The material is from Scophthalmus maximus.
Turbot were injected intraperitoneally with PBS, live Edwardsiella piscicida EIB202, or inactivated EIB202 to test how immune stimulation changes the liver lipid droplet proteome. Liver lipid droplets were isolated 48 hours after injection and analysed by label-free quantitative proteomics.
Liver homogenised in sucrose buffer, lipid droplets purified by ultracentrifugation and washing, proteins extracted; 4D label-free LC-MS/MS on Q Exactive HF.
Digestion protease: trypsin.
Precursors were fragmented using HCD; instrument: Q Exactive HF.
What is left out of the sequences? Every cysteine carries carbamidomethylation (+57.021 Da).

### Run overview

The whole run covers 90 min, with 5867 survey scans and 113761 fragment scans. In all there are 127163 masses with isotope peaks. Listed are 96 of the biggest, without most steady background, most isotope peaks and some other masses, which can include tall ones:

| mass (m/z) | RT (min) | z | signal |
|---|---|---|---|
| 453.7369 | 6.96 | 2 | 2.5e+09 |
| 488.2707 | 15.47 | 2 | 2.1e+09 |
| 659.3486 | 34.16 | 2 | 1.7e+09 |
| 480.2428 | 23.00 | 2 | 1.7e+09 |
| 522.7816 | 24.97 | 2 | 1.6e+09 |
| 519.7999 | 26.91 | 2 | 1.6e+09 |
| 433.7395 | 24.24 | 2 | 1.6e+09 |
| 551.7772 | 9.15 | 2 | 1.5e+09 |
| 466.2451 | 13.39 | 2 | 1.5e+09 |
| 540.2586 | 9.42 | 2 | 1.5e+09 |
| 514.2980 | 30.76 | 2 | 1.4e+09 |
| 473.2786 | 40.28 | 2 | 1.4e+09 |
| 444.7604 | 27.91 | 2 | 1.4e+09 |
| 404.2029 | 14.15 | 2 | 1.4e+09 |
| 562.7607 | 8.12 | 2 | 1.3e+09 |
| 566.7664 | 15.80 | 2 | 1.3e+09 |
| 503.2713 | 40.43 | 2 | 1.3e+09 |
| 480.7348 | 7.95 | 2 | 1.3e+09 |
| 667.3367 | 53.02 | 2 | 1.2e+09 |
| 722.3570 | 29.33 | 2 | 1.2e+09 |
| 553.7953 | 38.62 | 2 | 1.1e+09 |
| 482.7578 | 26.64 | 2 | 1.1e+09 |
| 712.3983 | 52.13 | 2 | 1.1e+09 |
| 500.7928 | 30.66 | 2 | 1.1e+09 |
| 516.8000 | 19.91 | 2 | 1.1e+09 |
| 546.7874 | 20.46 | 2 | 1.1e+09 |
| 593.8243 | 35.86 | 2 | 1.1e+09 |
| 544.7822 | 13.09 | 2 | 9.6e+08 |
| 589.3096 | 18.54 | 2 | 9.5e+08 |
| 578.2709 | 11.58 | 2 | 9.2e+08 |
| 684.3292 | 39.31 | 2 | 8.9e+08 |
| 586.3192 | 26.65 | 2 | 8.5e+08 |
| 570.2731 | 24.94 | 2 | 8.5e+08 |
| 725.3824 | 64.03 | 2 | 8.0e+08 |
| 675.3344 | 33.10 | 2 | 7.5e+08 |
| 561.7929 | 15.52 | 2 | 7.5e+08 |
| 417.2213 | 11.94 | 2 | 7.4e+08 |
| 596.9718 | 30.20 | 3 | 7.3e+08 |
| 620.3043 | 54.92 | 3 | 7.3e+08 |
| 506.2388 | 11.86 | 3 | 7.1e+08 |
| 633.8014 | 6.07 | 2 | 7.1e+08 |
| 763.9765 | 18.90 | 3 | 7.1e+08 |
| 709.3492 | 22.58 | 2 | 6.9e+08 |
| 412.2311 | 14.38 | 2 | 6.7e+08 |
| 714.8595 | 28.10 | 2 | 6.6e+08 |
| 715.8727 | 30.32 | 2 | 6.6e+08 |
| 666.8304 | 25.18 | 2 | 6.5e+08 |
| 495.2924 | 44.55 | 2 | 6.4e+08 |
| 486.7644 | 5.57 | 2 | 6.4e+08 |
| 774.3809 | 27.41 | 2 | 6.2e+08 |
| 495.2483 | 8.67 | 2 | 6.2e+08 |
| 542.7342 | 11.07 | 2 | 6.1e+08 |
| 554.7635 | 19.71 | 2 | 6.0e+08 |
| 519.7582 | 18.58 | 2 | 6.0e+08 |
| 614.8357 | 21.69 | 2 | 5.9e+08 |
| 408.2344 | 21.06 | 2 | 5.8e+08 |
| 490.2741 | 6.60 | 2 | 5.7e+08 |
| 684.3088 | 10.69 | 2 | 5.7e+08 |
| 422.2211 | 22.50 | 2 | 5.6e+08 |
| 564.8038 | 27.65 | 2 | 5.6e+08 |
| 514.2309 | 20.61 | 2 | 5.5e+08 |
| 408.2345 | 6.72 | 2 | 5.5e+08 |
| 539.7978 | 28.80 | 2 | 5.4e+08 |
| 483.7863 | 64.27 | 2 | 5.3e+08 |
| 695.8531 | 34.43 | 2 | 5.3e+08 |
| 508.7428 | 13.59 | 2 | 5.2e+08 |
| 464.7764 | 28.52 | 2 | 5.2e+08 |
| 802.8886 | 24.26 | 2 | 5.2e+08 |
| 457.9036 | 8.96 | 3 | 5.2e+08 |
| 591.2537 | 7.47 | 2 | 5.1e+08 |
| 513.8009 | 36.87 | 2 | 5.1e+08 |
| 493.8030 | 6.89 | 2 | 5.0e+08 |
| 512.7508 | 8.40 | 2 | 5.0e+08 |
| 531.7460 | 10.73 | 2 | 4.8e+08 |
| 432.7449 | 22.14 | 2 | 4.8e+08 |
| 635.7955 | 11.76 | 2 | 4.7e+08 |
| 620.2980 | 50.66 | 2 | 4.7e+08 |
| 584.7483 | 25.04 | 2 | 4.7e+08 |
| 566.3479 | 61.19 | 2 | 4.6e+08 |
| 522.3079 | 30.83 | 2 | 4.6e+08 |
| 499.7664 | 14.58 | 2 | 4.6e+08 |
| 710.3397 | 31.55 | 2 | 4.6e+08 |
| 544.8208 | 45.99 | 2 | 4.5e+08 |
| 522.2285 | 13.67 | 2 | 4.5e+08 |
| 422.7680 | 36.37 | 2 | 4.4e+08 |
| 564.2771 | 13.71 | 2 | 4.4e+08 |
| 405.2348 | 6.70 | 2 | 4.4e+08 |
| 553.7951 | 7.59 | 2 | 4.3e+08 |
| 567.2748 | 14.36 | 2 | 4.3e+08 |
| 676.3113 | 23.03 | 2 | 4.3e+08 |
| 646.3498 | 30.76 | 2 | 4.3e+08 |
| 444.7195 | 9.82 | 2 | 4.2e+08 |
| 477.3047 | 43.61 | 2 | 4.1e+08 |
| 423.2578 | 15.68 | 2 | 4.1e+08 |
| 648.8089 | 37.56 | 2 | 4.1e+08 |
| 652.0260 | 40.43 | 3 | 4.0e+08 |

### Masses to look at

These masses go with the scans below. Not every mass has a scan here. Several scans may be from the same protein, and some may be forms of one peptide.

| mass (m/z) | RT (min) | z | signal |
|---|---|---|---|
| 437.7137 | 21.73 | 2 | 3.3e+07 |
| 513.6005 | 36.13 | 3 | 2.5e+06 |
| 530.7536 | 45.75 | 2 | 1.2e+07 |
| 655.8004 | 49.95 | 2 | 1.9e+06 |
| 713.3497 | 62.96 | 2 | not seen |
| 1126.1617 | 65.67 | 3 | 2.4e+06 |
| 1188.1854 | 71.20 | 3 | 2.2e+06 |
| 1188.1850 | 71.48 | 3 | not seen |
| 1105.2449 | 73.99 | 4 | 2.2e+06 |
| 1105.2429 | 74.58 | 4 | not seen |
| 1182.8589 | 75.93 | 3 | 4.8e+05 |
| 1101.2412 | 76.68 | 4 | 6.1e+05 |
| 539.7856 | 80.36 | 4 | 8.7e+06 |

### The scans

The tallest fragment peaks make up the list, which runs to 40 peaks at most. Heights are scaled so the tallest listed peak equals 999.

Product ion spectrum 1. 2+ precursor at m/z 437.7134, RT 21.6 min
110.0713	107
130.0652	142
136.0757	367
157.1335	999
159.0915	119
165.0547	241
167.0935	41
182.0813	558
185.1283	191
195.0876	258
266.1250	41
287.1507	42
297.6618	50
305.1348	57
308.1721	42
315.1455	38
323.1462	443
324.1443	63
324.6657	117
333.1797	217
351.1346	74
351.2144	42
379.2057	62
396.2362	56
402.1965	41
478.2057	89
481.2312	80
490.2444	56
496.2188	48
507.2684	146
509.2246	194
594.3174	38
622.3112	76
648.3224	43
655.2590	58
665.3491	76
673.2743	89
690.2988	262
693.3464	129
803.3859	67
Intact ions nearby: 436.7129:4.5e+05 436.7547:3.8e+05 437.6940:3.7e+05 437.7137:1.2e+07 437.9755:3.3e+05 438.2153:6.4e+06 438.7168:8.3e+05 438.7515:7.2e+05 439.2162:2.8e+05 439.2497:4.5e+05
Peak assignments: y1 = 182.0813, y3 = 496.2188, y5 = 690.2988, y6 = 803.3859, y6^2+ = 402.1965, b2 = 185.1283, b4 = 379.2057, b5 = 507.2684, b6 = 693.3464, y3-18 = 478.2057, y5-17 = 673.2743, b5-17 = 490.2444, a2 = 157.1335, a4 = 351.2144, a6 = 665.3491, int(GH-28) = 167.0935, int(GH) = 195.0876, int(HQ) = 266.1250, int(QW-28) = 287.1507, int(LGH) = 308.1721, int(QW) = 315.1455, int(GHQ) = 323.1462, int(GHQW) = 509.2246, H immonium = 110.0713, Y immonium = 136.0757, W immonium = 159.0915
What it could be:
#1 ALGHQWY	95%
From: Cytochrome c oxidase subunit 2 (COII, C7S7A9)

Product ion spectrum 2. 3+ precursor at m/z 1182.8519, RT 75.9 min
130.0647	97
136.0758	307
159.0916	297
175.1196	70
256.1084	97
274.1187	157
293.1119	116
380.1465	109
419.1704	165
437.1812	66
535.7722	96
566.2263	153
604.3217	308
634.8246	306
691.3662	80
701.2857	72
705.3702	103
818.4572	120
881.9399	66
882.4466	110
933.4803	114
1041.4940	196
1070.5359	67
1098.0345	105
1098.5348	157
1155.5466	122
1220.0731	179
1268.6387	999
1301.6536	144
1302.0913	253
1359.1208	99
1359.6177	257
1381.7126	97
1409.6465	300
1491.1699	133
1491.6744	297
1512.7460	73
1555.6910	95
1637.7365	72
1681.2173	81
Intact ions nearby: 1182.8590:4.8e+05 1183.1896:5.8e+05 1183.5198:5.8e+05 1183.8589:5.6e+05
Peak assignments: y1 = 175.1196, y5 = 604.3217, y6 = 705.3702, y7 = 818.4572, y8 = 933.4803, y9 = 1070.5359, y9^2+ = 535.7722, y11 = 1268.6387, y11^2+ = 634.8246, y12 = 1381.7126, y12^2+ = 691.3662, y15^2+ = 881.9399, y18^2+ = 1041.4940, y19^2+ = 1098.0345, y20^2+ = 1155.5466, y21^2+ = 1220.0731, y23^2+ = 1359.1208, y24^2+ = 1409.6465, y25^2+ = 1491.1699, y26^2+ = 1555.6910, b2 = 274.1187, b3 = 437.1812, b4 = 566.2263, b2-18 = 256.1084, b3-18 = 419.1704, int(YE) = 293.1119, int(SYE) = 380.1465, Y immonium = 136.0758, W immonium = 159.0916, y15^2+ M+1 = 882.4466, y19^2+ M+1 = 1098.5348, y23^2+ M+1 = 1359.6177, y25^2+ M+1 = 1491.6744
What it could be:
#1 WSYEYTDYEDLGFDSYMIPTHDLTPGQFR	99%
From: Cytochrome c oxidase subunit 2 (COII, C7S7A9)

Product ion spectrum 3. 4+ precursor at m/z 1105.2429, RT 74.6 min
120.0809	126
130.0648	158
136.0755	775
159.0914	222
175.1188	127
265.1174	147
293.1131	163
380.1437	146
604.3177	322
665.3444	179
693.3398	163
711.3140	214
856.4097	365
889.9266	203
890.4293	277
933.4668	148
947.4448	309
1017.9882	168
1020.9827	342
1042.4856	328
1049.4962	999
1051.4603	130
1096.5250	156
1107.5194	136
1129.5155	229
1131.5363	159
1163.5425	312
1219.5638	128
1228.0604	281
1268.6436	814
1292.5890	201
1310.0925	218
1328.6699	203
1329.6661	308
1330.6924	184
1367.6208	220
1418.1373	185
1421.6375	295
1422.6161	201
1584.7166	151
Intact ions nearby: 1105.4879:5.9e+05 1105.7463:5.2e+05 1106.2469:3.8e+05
Against scan 2, this peptide measures about 871.41 Da heavier. The peaks in common include scan 2's y1, y5, y8 and y11.
Peak assignments: y1 = 175.1188, y5 = 604.3177, y8 = 933.4668, y11 = 1268.6436, y15^2+ = 889.9266, y16^2+ = 947.4448, y17^2+ = 1020.9827, y18^2+ = 1049.4962, y20^2+ = 1163.5425, y21^2+ = 1228.0604, b6 = 693.3398, b7 = 856.4097, b8 = 1042.4856, b9 = 1129.5155, b10 = 1292.5890, b11 = 1421.6375, b11^2+ = 711.3140, b12 = 1584.7166, y20-64^2+ = 1131.5363, y21-17^2+ = 1219.5638, int(YT) = 265.1174, int(YE) = 293.1131, int(SYE) = 380.1437, F immonium = 120.0809, Y immonium = 136.0755, W immonium = 159.0914, y15^2+ M+1 = 890.4293
What it could be:
#1 ALGHQWYWSYEYTDYEDLGFDSYM[+15.9949]IPTHDLTPGQFR	90%
From: Cytochrome c oxidase subunit 2 (COII, C7S7A9)

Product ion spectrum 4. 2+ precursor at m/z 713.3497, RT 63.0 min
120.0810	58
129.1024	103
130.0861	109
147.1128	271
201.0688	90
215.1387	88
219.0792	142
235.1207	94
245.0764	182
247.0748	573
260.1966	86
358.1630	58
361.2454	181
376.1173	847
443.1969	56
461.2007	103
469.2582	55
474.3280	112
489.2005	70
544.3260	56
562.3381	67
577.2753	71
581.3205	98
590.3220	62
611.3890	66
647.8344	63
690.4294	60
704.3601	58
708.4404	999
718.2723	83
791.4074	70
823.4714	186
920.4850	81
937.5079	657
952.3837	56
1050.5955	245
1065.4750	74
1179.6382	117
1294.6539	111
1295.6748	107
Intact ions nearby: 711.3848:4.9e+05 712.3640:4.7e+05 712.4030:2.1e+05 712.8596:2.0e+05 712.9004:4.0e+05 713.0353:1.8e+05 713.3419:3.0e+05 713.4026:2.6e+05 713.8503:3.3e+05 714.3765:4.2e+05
Peak assignments: y1 = 147.1128, y2 = 260.1966, y3 = 361.2454, y4 = 474.3280, y5 = 611.3890, y6 = 708.4404, y7 = 823.4714, y8 = 937.5079, y8^2+ = 469.2582, y9 = 1050.5955, y10 = 1179.6382, y10^2+ = 590.3220, y11 = 1294.6539, y11^2+ = 647.8344, b2 = 247.0748, b3 = 376.1173, b4 = 489.2005, b6 = 718.2723, b8 = 952.3837, b9 = 1065.4750, y1-18 = 129.1024, y1-17 = 130.0861, y6-18 = 690.4294, y8-17 = 920.4850, y10-18^2+ = 581.3205, a2 = 219.0792, int(LT) = 215.1387, int(PH) = 235.1207, int(DE) = 245.0764, int(DEI) = 358.1630, int(PHLTI) = 562.3381
What it could be:
#1 MDEINDPHLTIK	90%
From: Cytochrome c oxidase subunit 2 (COII, C7S7A9)

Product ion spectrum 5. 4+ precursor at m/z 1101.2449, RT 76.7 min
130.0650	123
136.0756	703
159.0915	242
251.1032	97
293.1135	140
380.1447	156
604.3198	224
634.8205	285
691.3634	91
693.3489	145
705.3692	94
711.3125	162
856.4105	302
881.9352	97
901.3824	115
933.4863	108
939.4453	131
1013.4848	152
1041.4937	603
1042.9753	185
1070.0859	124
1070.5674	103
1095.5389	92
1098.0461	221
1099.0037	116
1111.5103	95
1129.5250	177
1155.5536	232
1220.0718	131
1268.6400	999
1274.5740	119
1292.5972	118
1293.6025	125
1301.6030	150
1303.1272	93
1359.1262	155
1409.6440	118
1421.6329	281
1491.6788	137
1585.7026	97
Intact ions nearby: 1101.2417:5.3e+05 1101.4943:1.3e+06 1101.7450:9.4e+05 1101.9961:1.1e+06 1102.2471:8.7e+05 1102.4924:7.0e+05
Relative to scan 3, the neutral mass is about 15.99 Da lighter. Recurring here: that scan's b7, b9, b10, b11, b11^2+, y5, y8 and y11. Moved by the same mass, divided by the ion's charge: scan 3's y15^2+ to 881.9352, y16^2+ to 939.4453, y18^2+ to 1041.4937, y20^2+ to 1155.5536, y21^2+ to 1220.0718.
Peak assignments: y5 = 604.3198, y6 = 705.3692, y8 = 933.4863, y11 = 1268.6400, y11^2+ = 634.8205, y12^2+ = 691.3634, y15^2+ = 881.9352, y16^2+ = 939.4453, y18^2+ = 1041.4937, y19^2+ = 1098.0461, y20^2+ = 1155.5536, y21^2+ = 1220.0718, y22^2+ = 1301.6030, y23^2+ = 1359.1262, y24^2+ = 1409.6440, b6 = 693.3489, b7 = 856.4105, b9 = 1129.5250, b10 = 1292.5972, b11 = 1421.6329, b11^2+ = 711.3125, b9-18 = 1111.5103, b10-18 = 1274.5740, int(SY) = 251.1032, int(YE) = 293.1135, int(SYE) = 380.1447, Y immonium = 136.0756, W immonium = 159.0915, b10 M+1 = 1293.6025
What it could be:
#1 ALGHQWYWSYEYTDYEDLGFDSYMIPTHDLTPGQFR	99%
From: Cytochrome c oxidase subunit 2 (COII, C7S7A9)

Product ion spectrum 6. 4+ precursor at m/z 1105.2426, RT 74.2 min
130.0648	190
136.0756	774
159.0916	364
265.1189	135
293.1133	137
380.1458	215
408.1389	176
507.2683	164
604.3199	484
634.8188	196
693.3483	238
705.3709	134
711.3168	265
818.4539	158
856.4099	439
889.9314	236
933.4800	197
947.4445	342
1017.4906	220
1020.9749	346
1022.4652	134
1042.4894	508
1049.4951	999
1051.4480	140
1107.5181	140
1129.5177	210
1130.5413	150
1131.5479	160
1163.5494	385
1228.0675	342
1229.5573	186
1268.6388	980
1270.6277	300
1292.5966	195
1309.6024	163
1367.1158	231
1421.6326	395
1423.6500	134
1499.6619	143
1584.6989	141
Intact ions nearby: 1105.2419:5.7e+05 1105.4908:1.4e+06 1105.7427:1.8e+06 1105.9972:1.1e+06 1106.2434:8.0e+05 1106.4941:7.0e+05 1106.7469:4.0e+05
Same precursor as scan 3 and at about the same time. Shared peaks include scan 3's y8, y11, y15^2+, y16^2+, y17^2+, y18^2+, y20^2+ and y21^2+.
Peak assignments: y5 = 604.3199, y6 = 705.3709, y7 = 818.4539, y8 = 933.4800, y11 = 1268.6388, y11^2+ = 634.8188, y15^2+ = 889.9314, y16^2+ = 947.4445, y17^2+ = 1020.9749, y18^2+ = 1049.4951, y20^2+ = 1163.5494, y21^2+ = 1228.0675, y22^2+ = 1309.6024, y23^2+ = 1367.1158, b5 = 507.2683, b6 = 693.3483, b7 = 856.4099, b8 = 1042.4894, b9 = 1129.5177, b10 = 1292.5966, b11 = 1421.6326, b11^2+ = 711.3168, b12 = 1584.6989, y18-64^2+ = 1017.4906, y20-64^2+ = 1131.5479, int(YT) = 265.1189, int(YE) = 293.1133, int(SYE) = 380.1458, int(DYE) = 408.1389, Y immonium = 136.0756, W immonium = 159.0916
What it could be:
#1 ALGHQWYWSYEYTDYEDLGFDSYM[+15.9949]IPTHDLTPGQFR	99%
From: Cytochrome c oxidase subunit 2 (COII, C7S7A9)

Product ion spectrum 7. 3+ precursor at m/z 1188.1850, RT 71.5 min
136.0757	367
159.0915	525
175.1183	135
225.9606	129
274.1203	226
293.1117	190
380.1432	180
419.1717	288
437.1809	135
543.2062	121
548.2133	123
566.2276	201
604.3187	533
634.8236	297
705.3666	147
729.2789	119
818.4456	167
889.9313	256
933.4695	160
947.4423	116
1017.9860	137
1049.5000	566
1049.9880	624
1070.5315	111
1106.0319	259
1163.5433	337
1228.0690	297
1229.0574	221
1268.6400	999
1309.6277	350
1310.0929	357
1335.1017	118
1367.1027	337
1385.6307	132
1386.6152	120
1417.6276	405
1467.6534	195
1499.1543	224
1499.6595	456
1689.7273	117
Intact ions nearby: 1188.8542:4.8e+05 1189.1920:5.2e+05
Compared with scan 2, this peptide measures about 16.00 Da heavier. Shared peaks include that scan's y1, y5, y6, y7, y8, y9, y11 and y11^2+. Moved by the same mass, divided by the ion's charge: that scan's y15^2+ to 889.9313, y18^2+ to 1049.5000, y19^2+ to 1106.0319, y20^2+ to 1163.5433, y21^2+ to 1228.0690.
Peak assignments: y1 = 175.1183, y5 = 604.3187, y6 = 705.3666, y7 = 818.4456, y8 = 933.4695, y9 = 1070.5315, y11 = 1268.6400, y11^2+ = 634.8236, y15^2+ = 889.9313, y16^2+ = 947.4423, y18^2+ = 1049.5000, y19^2+ = 1106.0319, y20^2+ = 1163.5433, y21^2+ = 1228.0690, y23^2+ = 1367.1027, y24^2+ = 1417.6276, y25^2+ = 1499.1543, b2 = 274.1203, b3 = 437.1809, b4 = 566.2276, b5 = 729.2789, y23-64^2+ = 1335.1017, y24-64^2+ = 1385.6307, b3-18 = 419.1717, b4-18 = 548.2133, int(YE) = 293.1117, int(SYE) = 380.1432, int(SYEY) = 543.2062, Y immonium = 136.0757, W immonium = 159.0915, y25^2+ M+1 = 1499.6595
What it could be:
#1 WSYEYTDYEDLGFDSYM[+15.9949]IPTHDLTPGQFR	98%
From: Cytochrome c oxidase subunit 2 (COII, C7S7A9)

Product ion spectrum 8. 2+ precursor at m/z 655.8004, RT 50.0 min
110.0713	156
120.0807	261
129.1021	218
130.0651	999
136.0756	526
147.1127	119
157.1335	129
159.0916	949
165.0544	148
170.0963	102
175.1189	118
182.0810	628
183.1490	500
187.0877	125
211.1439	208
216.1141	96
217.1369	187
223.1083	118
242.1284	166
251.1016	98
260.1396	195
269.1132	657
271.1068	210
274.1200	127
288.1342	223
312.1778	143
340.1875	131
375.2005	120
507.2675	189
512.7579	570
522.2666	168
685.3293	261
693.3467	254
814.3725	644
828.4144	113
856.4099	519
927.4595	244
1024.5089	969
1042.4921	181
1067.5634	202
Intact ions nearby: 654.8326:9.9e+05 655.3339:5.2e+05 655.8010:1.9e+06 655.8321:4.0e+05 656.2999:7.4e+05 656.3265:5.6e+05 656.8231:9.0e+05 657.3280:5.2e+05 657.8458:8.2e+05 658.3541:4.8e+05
Relative to scan 1, the neutral mass is about 436.17 Da heavier. The peaks in common include that scan's b5, b6 and y1.
Peak assignments: y1 = 182.0810, y2 = 269.1132, b5 = 507.2675, b6 = 693.3467, b7 = 856.4099, b8 = 1042.4921, y2-18 = 251.1016, a2 = 157.1335, a7 = 828.4144, H immonium = 110.0713, Y immonium = 136.0756, W immonium = 159.0916
What it could be:
#1 ALGHQWYWSY	99%
From: Cytochrome c oxidase subunit 2 (COII, C7S7A9)

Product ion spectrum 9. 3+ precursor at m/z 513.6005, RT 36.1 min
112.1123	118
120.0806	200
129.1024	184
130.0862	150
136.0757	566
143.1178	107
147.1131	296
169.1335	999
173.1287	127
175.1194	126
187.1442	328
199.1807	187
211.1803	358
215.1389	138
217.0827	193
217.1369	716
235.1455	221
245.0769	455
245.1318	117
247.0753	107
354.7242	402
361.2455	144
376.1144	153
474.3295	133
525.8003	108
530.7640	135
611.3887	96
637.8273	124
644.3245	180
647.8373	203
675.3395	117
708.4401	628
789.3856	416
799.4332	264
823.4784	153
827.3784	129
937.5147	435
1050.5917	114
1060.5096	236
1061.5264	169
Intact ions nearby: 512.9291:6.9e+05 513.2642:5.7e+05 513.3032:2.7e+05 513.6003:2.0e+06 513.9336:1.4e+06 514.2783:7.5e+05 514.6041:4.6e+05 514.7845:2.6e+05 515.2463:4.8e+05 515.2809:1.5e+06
Relative to scan 4, this peptide measures about 113.09 Da heavier. Shared peaks include scan 4's y1, y3, y4, y5, y6, y8, y9 and y11^2+. Moved by the same mass, divided by the ion's charge: scan 4's y8^2+ to 525.8003 (y9^2+ here).
Peak assignments: y1 = 147.1131, y3 = 361.2455, y4 = 474.3295, y5 = 611.3887, y6 = 708.4401, y6^2+ = 354.7242, y8 = 937.5147, y9 = 1050.5917, y9^2+ = 525.8003, y11^2+ = 647.8373, b2 = 245.1318, y1-18 = 129.1024, y1-17 = 130.0862, a2 = 217.1369
What it could be:
#1 LMDEINDPHLTIK	99%
From: Cytochrome c oxidase subunit 2 (COII, C7S7A9)

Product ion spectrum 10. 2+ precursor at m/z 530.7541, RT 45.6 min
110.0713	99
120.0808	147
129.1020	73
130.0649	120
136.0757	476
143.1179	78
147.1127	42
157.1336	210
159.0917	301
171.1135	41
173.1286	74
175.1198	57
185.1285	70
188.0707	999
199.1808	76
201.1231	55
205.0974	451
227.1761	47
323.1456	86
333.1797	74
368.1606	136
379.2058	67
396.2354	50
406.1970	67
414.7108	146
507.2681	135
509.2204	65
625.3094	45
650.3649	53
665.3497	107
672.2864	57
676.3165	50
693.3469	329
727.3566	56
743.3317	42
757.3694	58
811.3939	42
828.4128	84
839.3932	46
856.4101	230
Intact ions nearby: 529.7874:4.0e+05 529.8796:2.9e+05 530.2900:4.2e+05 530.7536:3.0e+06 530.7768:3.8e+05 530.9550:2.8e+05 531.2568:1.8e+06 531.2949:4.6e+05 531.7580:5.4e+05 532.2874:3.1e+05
Relative to scan 1, the neutral mass is about 186.08 Da heavier. Shared peaks include scan 1's b2, b4, b5 and b6. Moved by the same mass: that scan's y1 to 368.1606 (y2 here).
Peak assignments: y1 = 205.0974, y2 = 368.1606, b2 = 185.1285, b4 = 379.2058, b5 = 507.2681, b6 = 693.3469, b7 = 856.4101, b6-17 = 676.3165, a2 = 157.1336, a6 = 665.3497, a7 = 828.4128, int(LG-28) = 143.1179, int(LG) = 171.1135, int(GHQ) = 323.1456, H immonium = 110.0713, Y immonium = 136.0757, W immonium = 159.0917
What it could be:
#1 ALGHQWYW	99%
From: Cytochrome c oxidase subunit 2 (COII, C7S7A9)

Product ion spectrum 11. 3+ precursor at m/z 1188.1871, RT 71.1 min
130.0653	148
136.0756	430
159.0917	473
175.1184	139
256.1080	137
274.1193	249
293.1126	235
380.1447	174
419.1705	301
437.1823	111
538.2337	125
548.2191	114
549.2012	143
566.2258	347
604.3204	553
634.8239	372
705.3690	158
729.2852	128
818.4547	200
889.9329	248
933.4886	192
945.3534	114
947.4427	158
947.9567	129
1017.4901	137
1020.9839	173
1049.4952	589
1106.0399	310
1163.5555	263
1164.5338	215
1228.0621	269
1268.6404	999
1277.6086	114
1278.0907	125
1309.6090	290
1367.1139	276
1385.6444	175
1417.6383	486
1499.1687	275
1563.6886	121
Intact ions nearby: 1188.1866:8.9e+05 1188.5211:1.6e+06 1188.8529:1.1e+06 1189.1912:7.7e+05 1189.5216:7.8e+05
The same precursor as scan 7 and at about the same time. Recurring here: that scan's y16^2+, y18^2+, y19^2+, y20^2+, y21^2+, y23^2+, y24^2+ and y25^2+.
Peak assignments: y1 = 175.1184, y5 = 604.3204, y6 = 705.3690, y7 = 818.4547, y8 = 933.4886, y11 = 1268.6404, y11^2+ = 634.8239, y15^2+ = 889.9329, y16^2+ = 947.4427, y17^2+ = 1020.9839, y18^2+ = 1049.4952, y19^2+ = 1106.0399, y20^2+ = 1163.5555, y21^2+ = 1228.0621, y22^2+ = 1309.6090, y23^2+ = 1367.1139, y24^2+ = 1417.6383, y25^2+ = 1499.1687, y26^2+ = 1563.6886, b2 = 274.1193, b3 = 437.1823, b4 = 566.2258, b5 = 729.2852, y18-64^2+ = 1017.4901, y22-64^2+ = 1277.6086, y24-64^2+ = 1385.6444, b2-18 = 256.1080, b3-18 = 419.1705, b4-18 = 548.2191, a4 = 538.2337, int(YE) = 293.1126, int(SYE) = 380.1447, Y immonium = 136.0756, W immonium = 159.0917
What it could be:
#1 WSYEYTDYEDLGFDSYM[+15.9949]IPTHDLTPGQFR	99%
From: Cytochrome c oxidase subunit 2 (COII, C7S7A9)

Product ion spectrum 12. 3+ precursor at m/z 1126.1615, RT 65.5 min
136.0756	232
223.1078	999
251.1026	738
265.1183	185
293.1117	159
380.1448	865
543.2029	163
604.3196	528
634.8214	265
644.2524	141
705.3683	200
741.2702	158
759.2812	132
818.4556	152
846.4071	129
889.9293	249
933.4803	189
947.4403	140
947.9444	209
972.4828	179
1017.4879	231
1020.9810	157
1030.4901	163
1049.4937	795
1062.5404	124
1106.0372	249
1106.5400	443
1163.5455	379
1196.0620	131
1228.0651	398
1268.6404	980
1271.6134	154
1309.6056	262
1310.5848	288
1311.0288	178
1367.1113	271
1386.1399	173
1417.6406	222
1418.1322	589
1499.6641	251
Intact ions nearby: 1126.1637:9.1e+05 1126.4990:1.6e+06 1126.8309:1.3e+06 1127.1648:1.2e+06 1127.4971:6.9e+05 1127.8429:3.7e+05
Relative to scan 7, this peptide measures about 186.07 Da lighter. The peaks in common include scan 7's y15^2+, y16^2+, y18^2+, y19^2+, y20^2+, y21^2+, y23^2+ and y24^2+. Moved by the same mass: that scan's b3 to 251.1026 (b2 here), b5 to 543.2029 (b4 here).
Peak assignments: y5 = 604.3196, y6 = 705.3683, y7 = 818.4556, y8 = 933.4803, y11 = 1268.6404, y11^2+ = 634.8214, y14^2+ = 846.4071, y15^2+ = 889.9293, y16^2+ = 947.4403, y17^2+ = 1020.9810, y18^2+ = 1049.4937, y19^2+ = 1106.0372, y20^2+ = 1163.5455, y21^2+ = 1228.0651, y22^2+ = 1309.6056, y23^2+ = 1367.1113, y24^2+ = 1417.6406, b2 = 251.1026, b3 = 380.1448, b4 = 543.2029, b5 = 644.2524, b6 = 759.2812, y18-64^2+ = 1017.4879, y21-64^2+ = 1196.0620, b6-18 = 741.2702, a2 = 223.1078, int(YT) = 265.1183, int(YE) = 293.1117, Y immonium = 136.0756, y16^2+ M+1 = 947.9444, y19^2+ M+1 = 1106.5400, y24^2+ M+1 = 1418.1322
What it could be:
#1 SYEYTDYEDLGFDSYM[+15.9949]IPTHDLTPGQFR	99%
From: Cytochrome c oxidase subunit 2 (COII, C7S7A9)

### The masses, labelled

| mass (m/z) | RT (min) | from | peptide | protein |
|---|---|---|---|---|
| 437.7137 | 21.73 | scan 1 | ALGHQWY | COII |
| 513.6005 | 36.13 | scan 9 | LMDEINDPHLTIK | COII |
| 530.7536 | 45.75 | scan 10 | ALGHQWYW | COII |
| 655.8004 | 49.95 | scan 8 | ALGHQWYWSY | COII |
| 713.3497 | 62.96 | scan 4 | MDEINDPHLTIK | COII |
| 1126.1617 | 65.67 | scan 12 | SYEYTDYEDLGFDSYM[+15.9949]IPTHDLTPGQFR | COII |
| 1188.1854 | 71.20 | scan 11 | WSYEYTDYEDLGFDSYM[+15.9949]IPTHDLTPGQFR | COII |
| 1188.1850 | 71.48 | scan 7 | WSYEYTDYEDLGFDSYM[+15.9949]IPTHDLTPGQFR | COII |
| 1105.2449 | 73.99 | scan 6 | ALGHQWYWSYEYTDYEDLGFDSYM[+15.9949]IPTHDLTPGQFR | COII |
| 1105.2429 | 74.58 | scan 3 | ALGHQWYWSYEYTDYEDLGFDSYM[+15.9949]IPTHDLTPGQFR | COII |
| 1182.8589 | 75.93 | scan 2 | WSYEYTDYEDLGFDSYMIPTHDLTPGQFR | COII |
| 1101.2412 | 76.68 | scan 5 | ALGHQWYWSYEYTDYEDLGFDSYMIPTHDLTPGQFR | COII |
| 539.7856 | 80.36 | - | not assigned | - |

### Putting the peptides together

- Scans 1, 2, 3, 4, 5, 6, 7, 8, 9, 10, 11 and 12: 8 peptides of Cytochrome c oxidase subunit 2 (COII, C7S7A9). These scans cover residues 86-134 of its 230 residues.